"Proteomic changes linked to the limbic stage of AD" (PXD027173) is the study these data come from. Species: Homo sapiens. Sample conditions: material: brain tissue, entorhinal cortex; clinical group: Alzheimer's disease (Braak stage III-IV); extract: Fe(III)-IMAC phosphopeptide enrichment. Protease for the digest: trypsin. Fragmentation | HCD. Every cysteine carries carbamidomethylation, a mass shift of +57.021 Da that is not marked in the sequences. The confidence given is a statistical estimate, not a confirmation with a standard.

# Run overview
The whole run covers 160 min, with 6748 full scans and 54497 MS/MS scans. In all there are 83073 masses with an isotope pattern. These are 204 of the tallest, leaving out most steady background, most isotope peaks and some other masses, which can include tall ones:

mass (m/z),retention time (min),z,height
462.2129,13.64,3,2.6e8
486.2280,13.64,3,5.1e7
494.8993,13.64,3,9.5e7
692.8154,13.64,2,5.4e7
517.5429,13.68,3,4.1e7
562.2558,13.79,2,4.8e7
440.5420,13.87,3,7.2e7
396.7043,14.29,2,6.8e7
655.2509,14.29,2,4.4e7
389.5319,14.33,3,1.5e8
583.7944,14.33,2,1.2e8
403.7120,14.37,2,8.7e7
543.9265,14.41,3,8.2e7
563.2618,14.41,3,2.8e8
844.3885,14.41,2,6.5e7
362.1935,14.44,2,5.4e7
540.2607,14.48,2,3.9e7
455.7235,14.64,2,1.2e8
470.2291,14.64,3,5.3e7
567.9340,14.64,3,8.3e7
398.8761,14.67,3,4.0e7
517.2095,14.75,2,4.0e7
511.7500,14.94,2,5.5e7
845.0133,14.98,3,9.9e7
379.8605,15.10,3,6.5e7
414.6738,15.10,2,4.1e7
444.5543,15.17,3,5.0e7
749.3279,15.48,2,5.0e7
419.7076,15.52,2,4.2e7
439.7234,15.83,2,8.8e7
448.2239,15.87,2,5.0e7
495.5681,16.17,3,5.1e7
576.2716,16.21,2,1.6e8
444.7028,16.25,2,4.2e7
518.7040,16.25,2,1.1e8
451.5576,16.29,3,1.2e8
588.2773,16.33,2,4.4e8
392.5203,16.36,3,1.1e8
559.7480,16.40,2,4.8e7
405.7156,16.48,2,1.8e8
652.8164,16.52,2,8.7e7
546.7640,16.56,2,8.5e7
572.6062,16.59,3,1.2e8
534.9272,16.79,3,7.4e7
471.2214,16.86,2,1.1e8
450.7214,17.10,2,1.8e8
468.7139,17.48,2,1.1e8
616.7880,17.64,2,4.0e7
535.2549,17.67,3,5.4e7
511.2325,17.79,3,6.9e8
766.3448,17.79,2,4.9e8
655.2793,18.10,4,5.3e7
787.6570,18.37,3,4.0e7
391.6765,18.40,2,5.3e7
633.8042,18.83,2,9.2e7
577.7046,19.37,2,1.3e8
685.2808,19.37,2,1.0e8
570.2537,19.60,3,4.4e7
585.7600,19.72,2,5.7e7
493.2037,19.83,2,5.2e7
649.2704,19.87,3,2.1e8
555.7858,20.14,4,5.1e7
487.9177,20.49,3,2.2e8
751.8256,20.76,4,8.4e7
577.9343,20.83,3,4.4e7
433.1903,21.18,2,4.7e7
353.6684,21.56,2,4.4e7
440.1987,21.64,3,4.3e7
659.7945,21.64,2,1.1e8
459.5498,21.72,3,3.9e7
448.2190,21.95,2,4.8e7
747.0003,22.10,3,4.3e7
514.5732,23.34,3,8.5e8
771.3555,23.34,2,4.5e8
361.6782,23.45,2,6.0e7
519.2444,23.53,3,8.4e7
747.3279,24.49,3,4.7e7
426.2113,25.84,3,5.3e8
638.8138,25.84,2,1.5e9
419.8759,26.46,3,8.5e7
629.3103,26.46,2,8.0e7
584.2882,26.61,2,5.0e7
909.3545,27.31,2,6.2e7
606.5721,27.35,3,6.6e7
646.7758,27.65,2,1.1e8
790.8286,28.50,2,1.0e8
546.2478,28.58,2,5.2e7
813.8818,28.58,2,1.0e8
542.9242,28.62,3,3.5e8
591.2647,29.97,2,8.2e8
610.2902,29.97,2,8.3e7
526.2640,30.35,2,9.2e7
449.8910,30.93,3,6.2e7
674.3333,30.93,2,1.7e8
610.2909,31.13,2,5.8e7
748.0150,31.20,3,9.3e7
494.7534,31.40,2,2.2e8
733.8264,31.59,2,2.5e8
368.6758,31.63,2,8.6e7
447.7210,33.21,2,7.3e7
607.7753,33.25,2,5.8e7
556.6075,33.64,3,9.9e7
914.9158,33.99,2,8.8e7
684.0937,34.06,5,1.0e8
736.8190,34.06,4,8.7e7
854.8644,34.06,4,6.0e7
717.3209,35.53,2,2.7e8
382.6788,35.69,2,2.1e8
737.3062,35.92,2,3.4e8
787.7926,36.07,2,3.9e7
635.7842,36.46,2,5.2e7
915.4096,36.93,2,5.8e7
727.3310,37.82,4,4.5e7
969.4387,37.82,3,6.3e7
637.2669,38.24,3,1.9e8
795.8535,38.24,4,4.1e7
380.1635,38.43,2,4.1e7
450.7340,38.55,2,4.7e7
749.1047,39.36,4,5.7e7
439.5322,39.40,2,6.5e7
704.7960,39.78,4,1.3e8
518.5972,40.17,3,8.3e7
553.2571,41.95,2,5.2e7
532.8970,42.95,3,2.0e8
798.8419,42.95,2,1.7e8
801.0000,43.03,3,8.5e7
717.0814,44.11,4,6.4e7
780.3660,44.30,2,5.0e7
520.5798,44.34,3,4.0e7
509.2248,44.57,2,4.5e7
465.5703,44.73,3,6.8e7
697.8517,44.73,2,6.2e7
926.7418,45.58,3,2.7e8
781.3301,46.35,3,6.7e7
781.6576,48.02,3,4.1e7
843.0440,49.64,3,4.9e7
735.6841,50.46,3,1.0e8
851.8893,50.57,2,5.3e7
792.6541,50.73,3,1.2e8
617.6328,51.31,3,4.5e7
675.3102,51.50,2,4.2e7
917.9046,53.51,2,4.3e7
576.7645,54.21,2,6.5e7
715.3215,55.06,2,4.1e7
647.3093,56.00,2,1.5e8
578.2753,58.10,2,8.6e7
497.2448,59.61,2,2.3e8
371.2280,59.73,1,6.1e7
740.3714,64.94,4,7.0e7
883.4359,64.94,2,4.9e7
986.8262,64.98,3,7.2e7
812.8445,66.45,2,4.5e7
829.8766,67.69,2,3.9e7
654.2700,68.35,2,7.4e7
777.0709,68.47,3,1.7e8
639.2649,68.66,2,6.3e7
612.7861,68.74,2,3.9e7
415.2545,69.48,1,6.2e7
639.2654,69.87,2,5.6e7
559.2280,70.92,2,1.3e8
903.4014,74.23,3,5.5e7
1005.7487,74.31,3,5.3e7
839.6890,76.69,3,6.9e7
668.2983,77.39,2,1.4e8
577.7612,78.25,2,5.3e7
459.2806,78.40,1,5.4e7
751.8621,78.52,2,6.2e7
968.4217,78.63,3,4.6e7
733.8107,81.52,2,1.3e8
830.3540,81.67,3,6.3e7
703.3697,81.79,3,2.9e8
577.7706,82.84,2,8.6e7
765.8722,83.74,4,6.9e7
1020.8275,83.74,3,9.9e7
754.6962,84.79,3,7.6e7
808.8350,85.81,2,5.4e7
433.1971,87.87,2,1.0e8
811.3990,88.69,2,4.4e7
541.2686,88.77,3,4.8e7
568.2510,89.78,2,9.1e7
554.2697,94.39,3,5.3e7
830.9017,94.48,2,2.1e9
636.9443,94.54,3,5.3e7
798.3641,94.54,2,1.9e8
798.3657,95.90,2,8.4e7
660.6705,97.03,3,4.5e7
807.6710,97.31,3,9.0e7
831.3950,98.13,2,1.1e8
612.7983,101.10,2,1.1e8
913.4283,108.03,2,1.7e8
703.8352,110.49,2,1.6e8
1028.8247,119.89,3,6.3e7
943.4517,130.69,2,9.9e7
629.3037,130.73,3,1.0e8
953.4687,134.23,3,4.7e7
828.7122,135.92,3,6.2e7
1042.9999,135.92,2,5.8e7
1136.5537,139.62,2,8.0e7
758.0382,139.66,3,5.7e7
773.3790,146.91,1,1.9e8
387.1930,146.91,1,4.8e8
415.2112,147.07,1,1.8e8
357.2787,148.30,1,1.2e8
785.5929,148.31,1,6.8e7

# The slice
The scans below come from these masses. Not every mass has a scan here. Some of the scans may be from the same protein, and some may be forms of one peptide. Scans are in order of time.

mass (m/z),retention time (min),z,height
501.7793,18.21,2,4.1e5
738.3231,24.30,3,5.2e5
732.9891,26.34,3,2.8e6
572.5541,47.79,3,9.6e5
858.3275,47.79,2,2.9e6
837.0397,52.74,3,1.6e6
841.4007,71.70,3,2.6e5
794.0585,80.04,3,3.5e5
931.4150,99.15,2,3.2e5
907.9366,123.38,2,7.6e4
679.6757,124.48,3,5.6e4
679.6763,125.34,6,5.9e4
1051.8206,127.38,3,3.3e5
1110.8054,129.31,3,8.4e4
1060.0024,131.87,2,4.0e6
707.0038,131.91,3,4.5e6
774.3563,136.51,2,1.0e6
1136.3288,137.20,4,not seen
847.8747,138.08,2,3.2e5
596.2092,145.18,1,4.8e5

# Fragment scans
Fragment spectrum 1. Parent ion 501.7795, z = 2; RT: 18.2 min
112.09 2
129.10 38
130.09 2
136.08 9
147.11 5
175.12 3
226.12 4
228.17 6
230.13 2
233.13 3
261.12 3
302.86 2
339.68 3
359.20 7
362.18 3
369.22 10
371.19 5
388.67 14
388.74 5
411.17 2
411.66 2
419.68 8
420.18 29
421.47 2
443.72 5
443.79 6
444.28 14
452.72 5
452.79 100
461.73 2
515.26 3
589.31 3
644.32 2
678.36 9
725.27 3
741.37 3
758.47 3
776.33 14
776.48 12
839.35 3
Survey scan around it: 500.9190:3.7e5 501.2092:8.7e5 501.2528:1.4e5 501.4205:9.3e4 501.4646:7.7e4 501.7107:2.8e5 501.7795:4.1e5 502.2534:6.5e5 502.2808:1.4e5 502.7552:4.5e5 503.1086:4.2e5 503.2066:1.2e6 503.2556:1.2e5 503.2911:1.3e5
Candidates, best first:
* KPRPPS(+79.97)LK | 0.80
* anything else | 0.20
Annotated peaks: {"147.11": "y1", "129.10": "y1-H2O", "130.09": "y1-NH3", "776.48": "y7-H3PO4", "388.74": "y7-H3PO4++", "758.47": "b7-H3PO4", "452.79": "p-H3PO4++", "112.09": "immonium R-NH3"}

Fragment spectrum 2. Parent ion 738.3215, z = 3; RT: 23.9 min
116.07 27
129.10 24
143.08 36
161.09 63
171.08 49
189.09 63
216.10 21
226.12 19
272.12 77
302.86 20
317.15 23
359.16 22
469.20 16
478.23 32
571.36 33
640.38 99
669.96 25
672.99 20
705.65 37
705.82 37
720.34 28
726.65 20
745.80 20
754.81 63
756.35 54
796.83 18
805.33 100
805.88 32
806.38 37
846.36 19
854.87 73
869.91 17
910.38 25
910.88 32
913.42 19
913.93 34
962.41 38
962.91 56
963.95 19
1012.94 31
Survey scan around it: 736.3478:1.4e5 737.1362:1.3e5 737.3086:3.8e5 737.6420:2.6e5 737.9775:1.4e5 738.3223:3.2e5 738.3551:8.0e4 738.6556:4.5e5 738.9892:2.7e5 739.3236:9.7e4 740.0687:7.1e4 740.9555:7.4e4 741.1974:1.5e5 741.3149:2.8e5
Candidates, best first:
* STTSQVTPAEEKDGHS(+79.97)PM(+15.99)SK | 0.90
Annotated peaks: {"478.23": "y4", "754.81": "y13++", "805.33": "y14++", "854.87": "y15++", "962.41": "y17++", "1012.94": "y18++", "189.09": "b2", "129.10": "y1-H2O", "705.82": "y13-H3PO4++", "745.80": "y13-H2O++", "756.35": "y14-H3PO4++", "805.88": "y15-H3PO4++", "869.91": "y16-H3PO4++", "910.38": "y16-NH3++", "913.42": "y17-H3PO4++", "963.95": "y18-H3PO4++", "171.08": "b2-H2O", "272.12": "b3-H2O", "359.16": "b4-H2O", "161.09": "a2", "216.10": "internal SQ", "317.15": "internal TSQ", "806.38": "y15-H3PO4++ M+1", "910.88": "y16-NH3++ M+1", "913.93": "y17-H3PO4++ M+1", "962.91": "y17++ M+1"}

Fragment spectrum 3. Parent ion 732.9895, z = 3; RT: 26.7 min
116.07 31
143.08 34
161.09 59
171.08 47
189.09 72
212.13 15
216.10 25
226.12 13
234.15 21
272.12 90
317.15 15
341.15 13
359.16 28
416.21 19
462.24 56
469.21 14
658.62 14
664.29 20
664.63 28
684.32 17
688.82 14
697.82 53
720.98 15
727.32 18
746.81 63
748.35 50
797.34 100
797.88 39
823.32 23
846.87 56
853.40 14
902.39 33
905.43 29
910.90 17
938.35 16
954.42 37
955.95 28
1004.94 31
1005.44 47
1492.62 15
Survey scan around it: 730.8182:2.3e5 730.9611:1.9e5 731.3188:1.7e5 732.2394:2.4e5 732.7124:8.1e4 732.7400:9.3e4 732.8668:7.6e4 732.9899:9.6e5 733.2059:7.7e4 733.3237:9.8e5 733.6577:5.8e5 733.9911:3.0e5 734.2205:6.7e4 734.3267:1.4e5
Relative to scan 2, the neutral mass is about 16.00 Da lighter. Shared peaks include scan 2's b2. Moved by the same mass, divided by the ion's charge: that scan's y4 to 462.24, y13++ to 746.81, y14++ to 797.34, y15++ to 846.87, y17++ to 954.42.
Candidates, best first:
* STTSQVTPAEEKDGHS(+79.97)PMSK | 0.99
Annotated peaks: {"234.15": "y2", "462.24": "y4", "823.32": "y7", "938.35": "y8", "1492.62": "y13", "746.81": "y13++", "797.34": "y14++", "846.87": "y15++", "910.90": "y16++", "954.42": "y17++", "1004.94": "y18++", "189.09": "b2", "697.82": "y13-H3PO4++", "748.35": "y14-H3PO4++", "797.88": "y15-H3PO4++", "902.39": "y16-NH3++", "905.43": "y17-H3PO4++", "955.95": "y18-H3PO4++", "171.08": "b2-H2O", "272.12": "b3-H2O", "359.16": "b4-H2O", "161.09": "a2", "727.32": "p-NH3+++", "216.10": "internal SQ", "317.15": "internal TSQ", "416.21": "internal TSQV", "1005.44": "y18++ M+1"}

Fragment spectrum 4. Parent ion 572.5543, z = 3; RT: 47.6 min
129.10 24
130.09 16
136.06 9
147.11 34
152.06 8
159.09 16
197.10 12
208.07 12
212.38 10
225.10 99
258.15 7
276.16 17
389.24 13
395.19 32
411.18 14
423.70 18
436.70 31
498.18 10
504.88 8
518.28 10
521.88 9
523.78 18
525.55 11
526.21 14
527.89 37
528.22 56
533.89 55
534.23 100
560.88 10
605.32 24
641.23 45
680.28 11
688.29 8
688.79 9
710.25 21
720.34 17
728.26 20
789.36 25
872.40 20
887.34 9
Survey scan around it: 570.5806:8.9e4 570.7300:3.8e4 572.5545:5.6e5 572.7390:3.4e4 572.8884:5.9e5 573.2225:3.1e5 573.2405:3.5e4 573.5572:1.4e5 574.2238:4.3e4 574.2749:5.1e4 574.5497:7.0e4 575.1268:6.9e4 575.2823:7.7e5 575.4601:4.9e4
Candidates, best first:
* SHWDDSTS(+79.97)DSELEK | 0.98
Annotated peaks: {"147.11": "y1", "276.16": "y2", "389.24": "y3", "518.28": "y4", "605.32": "y5", "720.34": "y6", "887.34": "y7", "225.10": "b2", "411.18": "b3", "526.21": "b4", "641.23": "b5", "728.26": "b6", "129.10": "y1-H2O", "130.09": "y1-NH3", "258.15": "y2-H2O", "789.36": "y7-H3PO4", "395.19": "y7-H3PO4++", "710.25": "b6-H2O", "197.10": "a2", "159.09": "immonium W"}

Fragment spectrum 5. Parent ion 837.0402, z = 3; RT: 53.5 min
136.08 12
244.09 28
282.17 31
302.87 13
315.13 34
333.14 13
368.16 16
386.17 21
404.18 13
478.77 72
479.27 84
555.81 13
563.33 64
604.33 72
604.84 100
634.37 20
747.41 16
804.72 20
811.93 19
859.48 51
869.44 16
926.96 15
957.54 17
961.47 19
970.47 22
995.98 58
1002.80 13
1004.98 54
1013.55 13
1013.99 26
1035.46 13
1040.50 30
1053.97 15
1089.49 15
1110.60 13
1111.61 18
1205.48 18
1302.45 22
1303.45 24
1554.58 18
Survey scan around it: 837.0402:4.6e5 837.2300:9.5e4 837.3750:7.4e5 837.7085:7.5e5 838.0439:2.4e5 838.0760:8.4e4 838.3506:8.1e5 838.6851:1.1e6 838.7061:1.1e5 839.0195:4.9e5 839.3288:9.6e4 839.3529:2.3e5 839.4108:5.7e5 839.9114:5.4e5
Candidates, best first:
* SSSAASS(+79.97)DDEREPPGPPGAAPPPPR | 0.60
* SSSAAS(+79.97)SDDEREPPGPPGAAPPPPR | 0.30
Annotated peaks (top candidate): {"563.33": "y5", "282.17": "y5++", "634.37": "y6", "859.48": "y9", "478.77": "y10++", "1013.55": "y11", "1110.60": "y12", "555.81": "y12++", "604.33": "y13++", "333.14": "b4", "404.18": "b5", "1302.45": "b12", "244.09": "b3-H2O", "315.13": "b4-H2O", "386.17": "b5-H2O", "479.27": "y10++ M+1", "604.84": "y13++ M+1", "1303.45": "b12 M+1"}

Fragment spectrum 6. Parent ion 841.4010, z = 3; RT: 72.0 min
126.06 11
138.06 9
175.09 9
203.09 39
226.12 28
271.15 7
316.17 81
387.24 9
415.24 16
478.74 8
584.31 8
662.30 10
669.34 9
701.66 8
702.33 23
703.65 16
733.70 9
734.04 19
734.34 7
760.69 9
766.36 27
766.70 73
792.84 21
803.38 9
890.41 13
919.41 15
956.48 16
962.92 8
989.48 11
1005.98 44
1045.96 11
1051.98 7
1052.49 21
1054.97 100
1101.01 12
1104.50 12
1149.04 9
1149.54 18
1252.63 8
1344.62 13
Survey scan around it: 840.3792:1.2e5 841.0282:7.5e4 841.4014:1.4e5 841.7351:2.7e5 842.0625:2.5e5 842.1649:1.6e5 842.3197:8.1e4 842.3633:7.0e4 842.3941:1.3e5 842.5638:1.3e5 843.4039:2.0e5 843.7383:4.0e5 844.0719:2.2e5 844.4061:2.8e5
Candidates, best first: unidentified

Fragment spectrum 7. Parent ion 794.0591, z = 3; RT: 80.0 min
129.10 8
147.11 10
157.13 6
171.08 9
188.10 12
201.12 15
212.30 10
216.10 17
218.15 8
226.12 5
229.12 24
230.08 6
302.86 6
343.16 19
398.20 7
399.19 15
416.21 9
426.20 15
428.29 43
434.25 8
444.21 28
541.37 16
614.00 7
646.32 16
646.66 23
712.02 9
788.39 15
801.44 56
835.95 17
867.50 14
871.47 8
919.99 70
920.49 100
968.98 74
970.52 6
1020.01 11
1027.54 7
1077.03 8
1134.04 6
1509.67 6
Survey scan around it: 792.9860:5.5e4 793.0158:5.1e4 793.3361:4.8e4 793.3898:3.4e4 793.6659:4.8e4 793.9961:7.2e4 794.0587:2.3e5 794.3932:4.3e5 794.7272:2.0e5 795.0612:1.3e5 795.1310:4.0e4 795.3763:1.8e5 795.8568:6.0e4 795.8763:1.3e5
Candidates, best first:
* LDNTPAS(+79.97)PPRSPAEPNDIPIAK | 0.98
Annotated peaks: {"147.11": "y1", "218.15": "y2", "428.29": "y4", "541.37": "y5", "867.50": "y8", "434.25": "y8++", "801.44": "y15++", "968.98": "y18++", "1134.04": "y21++", "229.12": "b2", "343.16": "b3", "444.21": "b4", "129.10": "y1-H2O", "835.95": "y16-H3PO4++", "871.47": "y17-H3PO4++", "919.99": "y18-H3PO4++", "970.52": "y19-H3PO4++", "1027.54": "y20-H3PO4++", "426.20": "b4-H2O", "201.12": "a2", "416.21": "a4", "788.39": "p-NH3+++", "188.10": "internal NT-CO", "216.10": "internal NT", "230.08": "internal DN", "920.49": "y18-H3PO4++ M+1"}

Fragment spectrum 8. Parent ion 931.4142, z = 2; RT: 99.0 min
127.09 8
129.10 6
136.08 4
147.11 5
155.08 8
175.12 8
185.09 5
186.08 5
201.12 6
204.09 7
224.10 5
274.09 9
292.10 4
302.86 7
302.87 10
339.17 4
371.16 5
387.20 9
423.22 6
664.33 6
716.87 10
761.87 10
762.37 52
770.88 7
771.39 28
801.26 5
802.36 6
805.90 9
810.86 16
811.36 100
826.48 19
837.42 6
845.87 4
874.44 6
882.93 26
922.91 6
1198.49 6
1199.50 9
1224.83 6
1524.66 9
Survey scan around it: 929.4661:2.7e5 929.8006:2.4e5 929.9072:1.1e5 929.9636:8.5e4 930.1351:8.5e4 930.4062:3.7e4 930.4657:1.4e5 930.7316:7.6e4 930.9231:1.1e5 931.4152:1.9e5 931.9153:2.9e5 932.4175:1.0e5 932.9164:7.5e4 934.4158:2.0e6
Candidates, best first:
* GPSPPLN(+0.98)GNILS(+79.97)CSPDR | 0.75
* anything else | 0.25
Annotated peaks: {"175.12": "y1", "387.20": "y3", "801.26": "y6", "1198.49": "y10", "810.86": "y14++", "155.08": "b2", "339.17": "b4", "664.33": "b7", "761.87": "y14-H3PO4++", "224.10": "b3-H2O", "127.09": "a2", "423.22": "internal PPLN(+0.98)", "1199.50": "y10 M+1"}

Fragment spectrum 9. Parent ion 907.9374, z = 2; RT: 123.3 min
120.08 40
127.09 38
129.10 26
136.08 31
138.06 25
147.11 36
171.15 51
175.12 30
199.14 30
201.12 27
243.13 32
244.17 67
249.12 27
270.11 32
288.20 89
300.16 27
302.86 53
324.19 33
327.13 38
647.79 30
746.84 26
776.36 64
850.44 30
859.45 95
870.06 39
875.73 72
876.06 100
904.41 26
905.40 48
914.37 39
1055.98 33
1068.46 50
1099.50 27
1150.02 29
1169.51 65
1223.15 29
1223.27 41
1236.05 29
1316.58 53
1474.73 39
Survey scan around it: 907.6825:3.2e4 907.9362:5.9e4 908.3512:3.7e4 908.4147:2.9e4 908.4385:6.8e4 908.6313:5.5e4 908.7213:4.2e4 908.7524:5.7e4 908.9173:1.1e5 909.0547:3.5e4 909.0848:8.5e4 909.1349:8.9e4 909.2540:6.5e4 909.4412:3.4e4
Candidates, best first: none found

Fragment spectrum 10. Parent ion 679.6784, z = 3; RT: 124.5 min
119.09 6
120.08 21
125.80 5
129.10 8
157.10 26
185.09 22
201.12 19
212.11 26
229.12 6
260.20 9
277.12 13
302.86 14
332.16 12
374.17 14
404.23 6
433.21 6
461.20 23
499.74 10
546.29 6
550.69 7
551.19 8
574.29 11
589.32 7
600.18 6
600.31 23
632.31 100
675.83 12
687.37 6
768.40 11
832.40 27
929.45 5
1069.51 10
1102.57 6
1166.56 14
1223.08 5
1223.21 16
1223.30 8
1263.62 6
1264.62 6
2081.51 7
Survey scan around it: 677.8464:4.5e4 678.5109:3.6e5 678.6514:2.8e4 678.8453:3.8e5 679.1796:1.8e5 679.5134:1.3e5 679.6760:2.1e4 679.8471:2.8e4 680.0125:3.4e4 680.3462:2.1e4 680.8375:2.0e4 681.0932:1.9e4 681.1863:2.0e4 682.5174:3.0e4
Candidates, best first:
* SPFEIISPPAS(-18.01)PPEM(+15.99)VGQR | 0.90
Annotated peaks: {"832.40": "y7", "929.45": "y8", "499.74": "y9++", "1069.51": "y10", "1166.56": "y11", "1263.62": "y12", "632.31": "y12++", "675.83": "y13++", "185.09": "b2", "332.16": "b3", "461.20": "b4", "574.29": "b5", "687.37": "b6", "768.40": "y7-CH4SO", "1102.57": "y11-CH4SO", "600.31": "y12-CH4SO++", "157.10": "a2", "433.21": "a4", "546.29": "a5", "201.12": "internal IS", "277.12": "internal FE", "374.17": "internal PFE", "120.08": "immonium F", "1264.62": "y12 M+1"}

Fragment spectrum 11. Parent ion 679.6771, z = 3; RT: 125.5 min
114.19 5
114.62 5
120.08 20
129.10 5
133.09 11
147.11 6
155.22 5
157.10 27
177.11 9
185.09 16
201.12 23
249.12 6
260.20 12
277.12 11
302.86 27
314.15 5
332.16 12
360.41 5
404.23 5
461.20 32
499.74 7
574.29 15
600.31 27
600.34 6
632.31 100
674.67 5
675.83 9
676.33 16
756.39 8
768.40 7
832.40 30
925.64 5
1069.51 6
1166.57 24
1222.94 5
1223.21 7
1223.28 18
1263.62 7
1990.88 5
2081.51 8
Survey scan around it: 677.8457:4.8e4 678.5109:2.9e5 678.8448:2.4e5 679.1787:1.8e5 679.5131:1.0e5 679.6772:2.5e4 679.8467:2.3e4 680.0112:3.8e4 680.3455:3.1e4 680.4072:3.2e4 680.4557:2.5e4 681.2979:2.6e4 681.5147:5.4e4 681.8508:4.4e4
Same precursor as scan 10. Recurring here: that scan's b5, y7, y9++, y10, y11, y12, y12++ and y13++.
Candidates, best first:
* SPFEIISPPAS(-18.01)PPEM(+15.99)VGQR | 0.85
* anything else | 0.15
Annotated peaks: {"832.40": "y7", "499.74": "y9++", "1069.51": "y10", "1166.57": "y11", "1263.62": "y12", "632.31": "y12++", "675.83": "y13++", "185.09": "b2", "332.16": "b3", "461.20": "b4", "574.29": "b5", "768.40": "y7-CH4SO", "600.31": "y12-CH4SO++", "314.15": "b3-H2O", "756.39": "b7-H2O", "157.10": "a2", "201.12": "internal IS", "249.12": "internal FE-CO", "277.12": "internal FE", "600.34": "internal PFEII", "120.08": "immonium F"}

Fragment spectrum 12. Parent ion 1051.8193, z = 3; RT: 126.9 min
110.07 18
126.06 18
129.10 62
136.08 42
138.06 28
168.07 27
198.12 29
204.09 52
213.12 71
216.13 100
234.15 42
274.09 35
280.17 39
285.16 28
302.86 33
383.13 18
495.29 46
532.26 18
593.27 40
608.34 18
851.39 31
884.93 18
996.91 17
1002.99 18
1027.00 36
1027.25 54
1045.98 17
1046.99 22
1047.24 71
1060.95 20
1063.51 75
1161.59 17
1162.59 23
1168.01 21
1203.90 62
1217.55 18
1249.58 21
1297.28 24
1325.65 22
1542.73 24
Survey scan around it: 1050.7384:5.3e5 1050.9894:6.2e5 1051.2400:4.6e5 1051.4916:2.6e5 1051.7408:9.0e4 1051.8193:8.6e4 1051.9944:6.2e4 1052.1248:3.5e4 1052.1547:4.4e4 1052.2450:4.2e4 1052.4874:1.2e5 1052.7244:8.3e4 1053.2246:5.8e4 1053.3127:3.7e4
Candidates, best first: unknown

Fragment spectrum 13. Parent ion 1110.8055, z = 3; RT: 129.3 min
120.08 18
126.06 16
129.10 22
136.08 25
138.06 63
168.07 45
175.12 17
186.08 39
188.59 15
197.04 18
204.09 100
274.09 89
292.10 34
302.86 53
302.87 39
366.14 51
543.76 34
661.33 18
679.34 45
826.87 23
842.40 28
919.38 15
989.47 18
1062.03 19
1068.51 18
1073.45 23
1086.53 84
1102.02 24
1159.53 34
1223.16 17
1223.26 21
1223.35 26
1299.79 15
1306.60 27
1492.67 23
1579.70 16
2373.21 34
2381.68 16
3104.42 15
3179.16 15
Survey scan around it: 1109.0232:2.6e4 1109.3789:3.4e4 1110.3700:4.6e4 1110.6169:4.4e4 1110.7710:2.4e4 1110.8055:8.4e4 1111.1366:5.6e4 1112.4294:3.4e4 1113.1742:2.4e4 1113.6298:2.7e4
Candidates, best first:
* YESLHISDDVFGESGPDS(+79.97)GGNPFYSTSAASR isolated at M+1 | 0.90
Annotated peaks: {"175.12": "y1", "679.34": "y7", "842.40": "y8", "989.47": "y9", "1086.53": "y10", "543.76": "y10++", "919.38": "y18++", "1159.53": "b10", "1306.60": "b11", "1492.67": "b13", "1579.70": "b14", "661.33": "y7-H2O", "1068.51": "y10-H2O", "826.87": "y17-H3PO4++", "1073.45": "b21-H3PO4++", "120.08": "immonium F", "136.08": "immonium Y"}

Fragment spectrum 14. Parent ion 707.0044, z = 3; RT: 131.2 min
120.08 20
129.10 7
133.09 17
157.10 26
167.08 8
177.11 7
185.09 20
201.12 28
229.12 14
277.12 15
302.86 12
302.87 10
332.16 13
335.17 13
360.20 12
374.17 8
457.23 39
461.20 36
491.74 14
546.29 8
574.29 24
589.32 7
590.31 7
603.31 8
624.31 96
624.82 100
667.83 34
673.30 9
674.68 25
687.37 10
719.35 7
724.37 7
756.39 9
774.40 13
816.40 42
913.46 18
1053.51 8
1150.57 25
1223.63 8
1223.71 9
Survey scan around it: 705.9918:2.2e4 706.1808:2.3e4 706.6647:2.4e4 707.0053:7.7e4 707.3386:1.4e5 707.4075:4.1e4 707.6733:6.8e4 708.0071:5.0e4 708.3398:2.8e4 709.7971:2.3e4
Relative to scan 10, the neutral mass is about 81.98 Da heavier. Recurring here: that scan's b2, b3, b4, b5 and b6. Shifted by that mass, divided by the ion's charge: that scan's y12++ to 673.30.
Candidates, best first:
* SPFEIISPPAS(+79.97)PPEMVGQR | 0.99
Annotated peaks: {"360.20": "y3", "590.31": "y5", "719.35": "y6", "816.40": "y7", "913.46": "y8", "457.23": "y8++", "673.30": "y12++", "185.09": "b2", "332.16": "b3", "461.20": "b4", "574.29": "b5", "687.37": "b6", "774.40": "b7", "491.74": "y9-H3PO4++", "1053.51": "y10-H3PO4", "1150.57": "y11-H3PO4", "624.31": "y12-H3PO4++", "667.83": "y13-H3PO4++", "724.37": "y14-H3PO4++", "167.08": "b2-H2O", "756.39": "b7-H2O", "157.10": "a2", "546.29": "a5", "201.12": "internal IS", "277.12": "internal FE", "374.17": "internal PFE", "120.08": "immonium F", "624.82": "y12-H3PO4++ M+1"}

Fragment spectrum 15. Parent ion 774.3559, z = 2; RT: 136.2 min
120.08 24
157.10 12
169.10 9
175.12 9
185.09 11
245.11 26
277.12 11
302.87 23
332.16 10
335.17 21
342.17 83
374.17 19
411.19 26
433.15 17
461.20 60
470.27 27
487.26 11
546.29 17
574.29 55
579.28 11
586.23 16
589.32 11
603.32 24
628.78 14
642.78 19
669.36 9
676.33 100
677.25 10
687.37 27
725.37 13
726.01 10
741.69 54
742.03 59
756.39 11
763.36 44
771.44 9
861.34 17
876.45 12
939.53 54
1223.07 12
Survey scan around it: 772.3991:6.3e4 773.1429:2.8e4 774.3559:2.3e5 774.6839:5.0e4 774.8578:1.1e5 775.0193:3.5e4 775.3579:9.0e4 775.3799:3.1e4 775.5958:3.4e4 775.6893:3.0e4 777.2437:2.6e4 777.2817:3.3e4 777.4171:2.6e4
Compared with scan 14, this peptide measures about 571.29 Da lighter. The peaks in common include that scan's b2, b3, b4, b5 and b6. Shifted by that mass: that scan's y7 to 245.11 (y2 here), y8 to 342.17 (y3 here).
Candidates, best first:
* SPFEIISPPAS(+79.97)PPE | 0.99
Annotated peaks: {"245.11": "y2", "342.17": "y3", "677.25": "y6", "861.34": "y8", "185.09": "b2", "332.16": "b3", "461.20": "b4", "574.29": "b5", "687.37": "b6", "411.19": "y4-H3PO4", "579.28": "y6-H3PO4", "676.33": "y7-H3PO4", "763.36": "y8-H3PO4", "876.45": "y9-H3PO4", "669.36": "b6-H2O", "756.39": "b7-H2O", "157.10": "a2", "546.29": "a5", "725.37": "p-H3PO4++", "169.10": "internal PA", "277.12": "internal FE", "374.17": "internal PFE", "433.15": "internal PPAS(+79.97)", "487.26": "internal PFEI", "120.08": "immonium F"}

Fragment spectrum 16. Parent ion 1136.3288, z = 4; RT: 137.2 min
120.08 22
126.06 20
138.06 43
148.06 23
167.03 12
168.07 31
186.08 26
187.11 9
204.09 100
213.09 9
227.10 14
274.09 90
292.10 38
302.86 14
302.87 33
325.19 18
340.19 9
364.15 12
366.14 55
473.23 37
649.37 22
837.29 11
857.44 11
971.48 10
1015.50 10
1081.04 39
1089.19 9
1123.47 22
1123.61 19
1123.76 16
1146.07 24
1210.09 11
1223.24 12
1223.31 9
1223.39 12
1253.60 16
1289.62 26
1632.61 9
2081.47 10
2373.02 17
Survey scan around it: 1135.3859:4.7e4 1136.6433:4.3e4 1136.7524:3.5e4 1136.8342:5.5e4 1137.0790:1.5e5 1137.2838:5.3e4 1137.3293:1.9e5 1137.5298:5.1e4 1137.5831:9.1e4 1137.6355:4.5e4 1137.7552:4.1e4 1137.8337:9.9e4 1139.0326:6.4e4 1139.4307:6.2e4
Candidates, best first: none found

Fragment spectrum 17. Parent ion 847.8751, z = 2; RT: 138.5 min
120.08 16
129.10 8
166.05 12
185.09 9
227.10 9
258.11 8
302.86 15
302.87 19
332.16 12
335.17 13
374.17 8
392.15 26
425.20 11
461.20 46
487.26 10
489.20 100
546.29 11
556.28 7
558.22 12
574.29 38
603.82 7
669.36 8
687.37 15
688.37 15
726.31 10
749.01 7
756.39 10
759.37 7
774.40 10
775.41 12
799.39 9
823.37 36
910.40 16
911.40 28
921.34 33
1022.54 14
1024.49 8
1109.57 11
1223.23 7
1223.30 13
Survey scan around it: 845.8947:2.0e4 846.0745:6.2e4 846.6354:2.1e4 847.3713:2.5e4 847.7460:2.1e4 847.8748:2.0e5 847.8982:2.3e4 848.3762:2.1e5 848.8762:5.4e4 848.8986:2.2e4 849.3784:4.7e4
Compared with scan 15, the neutral mass is about 147.04 Da heavier. Shared peaks include that scan's b2, b3, b4, b5 and b6. Shifted by that mass: scan 15's y2 to 392.15 (y3 here), y3 to 489.20 (y4 here).
Candidates, best first:
* SPFEIISPPAS(+79.97)PPEM(+15.99) | 0.99
Annotated peaks: {"166.05": "y1", "392.15": "y3", "489.20": "y4", "921.34": "y8", "185.09": "b2", "332.16": "b3", "461.20": "b4", "574.29": "b5", "687.37": "b6", "774.40": "b7", "425.20": "y4-CH4SO", "558.22": "y5-H3PO4", "726.31": "y7-H3PO4", "823.37": "y8-H3PO4", "910.40": "y9-H3PO4", "556.28": "b5-H2O", "669.36": "b6-H2O", "756.39": "b7-H2O", "546.29": "a5", "227.10": "internal PE", "374.17": "internal PFE", "487.26": "internal PFEI", "120.08": "immonium F"}

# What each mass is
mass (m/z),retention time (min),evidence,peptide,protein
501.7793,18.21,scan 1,KPRPPS(+79.97)LK (uncertain),"TACC2, if the peptide is right"
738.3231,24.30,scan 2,STTSQVTPAEEKDGHS(+79.97)PM(+15.99)SK,MAP1A
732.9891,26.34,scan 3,STTSQVTPAEEKDGHS(+79.97)PMSK,MAP1A
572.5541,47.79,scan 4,SHWDDSTS(+79.97)DSELEK,MAP1A
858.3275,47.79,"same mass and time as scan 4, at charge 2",SHWDDSTS(+79.97)DSELEK,MAP1A
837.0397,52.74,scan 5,SSSAASS(+79.97)DDEREPPGPPGAAPPPPR (site uncertain),PGBD5
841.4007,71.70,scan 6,not assigned,-
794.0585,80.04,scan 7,LDNTPAS(+79.97)PPRSPAEPNDIPIAK,TACC2
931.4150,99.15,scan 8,GPSPPLN(+0.98)GNILS(+79.97)CSPDR (uncertain),"MAP1A, if the peptide is right"
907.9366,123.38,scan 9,not assigned,-
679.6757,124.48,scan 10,SPFEIISPPAS(-18.01)PPEM(+15.99)VGQR,MAP1A
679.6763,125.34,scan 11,SPFEIISPPAS(-18.01)PPEM(+15.99)VGQR,MAP1A
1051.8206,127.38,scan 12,not assigned,-
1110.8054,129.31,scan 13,YESLHISDDVFGESGPDS(+79.97)GGNPFYSTSAASR isolated at M+1,PGBD5
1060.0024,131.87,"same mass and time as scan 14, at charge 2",SPFEIISPPAS(+79.97)PPEMVGQR,MAP1A
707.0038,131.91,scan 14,SPFEIISPPAS(+79.97)PPEMVGQR,MAP1A
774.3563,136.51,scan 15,SPFEIISPPAS(+79.97)PPE,MAP1A
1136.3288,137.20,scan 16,not assigned,-
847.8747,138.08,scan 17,SPFEIISPPAS(+79.97)PPEM(+15.99),MAP1A
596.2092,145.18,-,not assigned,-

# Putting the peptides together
- Scans 2, 3, 4, 10, 11, 14, 15 and 17: 5 peptides of Microtubule-associated protein 1A (MAP1A, P78559). These scans cover residues 1791-1809, 2099-2112 and 2649-2668 of its 2803 residues. Scan 8 may belong here too.
- Scans 5 and 13: 2 peptides of PiggyBac transposable element-derived protein 5 (PGBD5, Q8N414). These scans cover residues 23-78 of its 524 residues.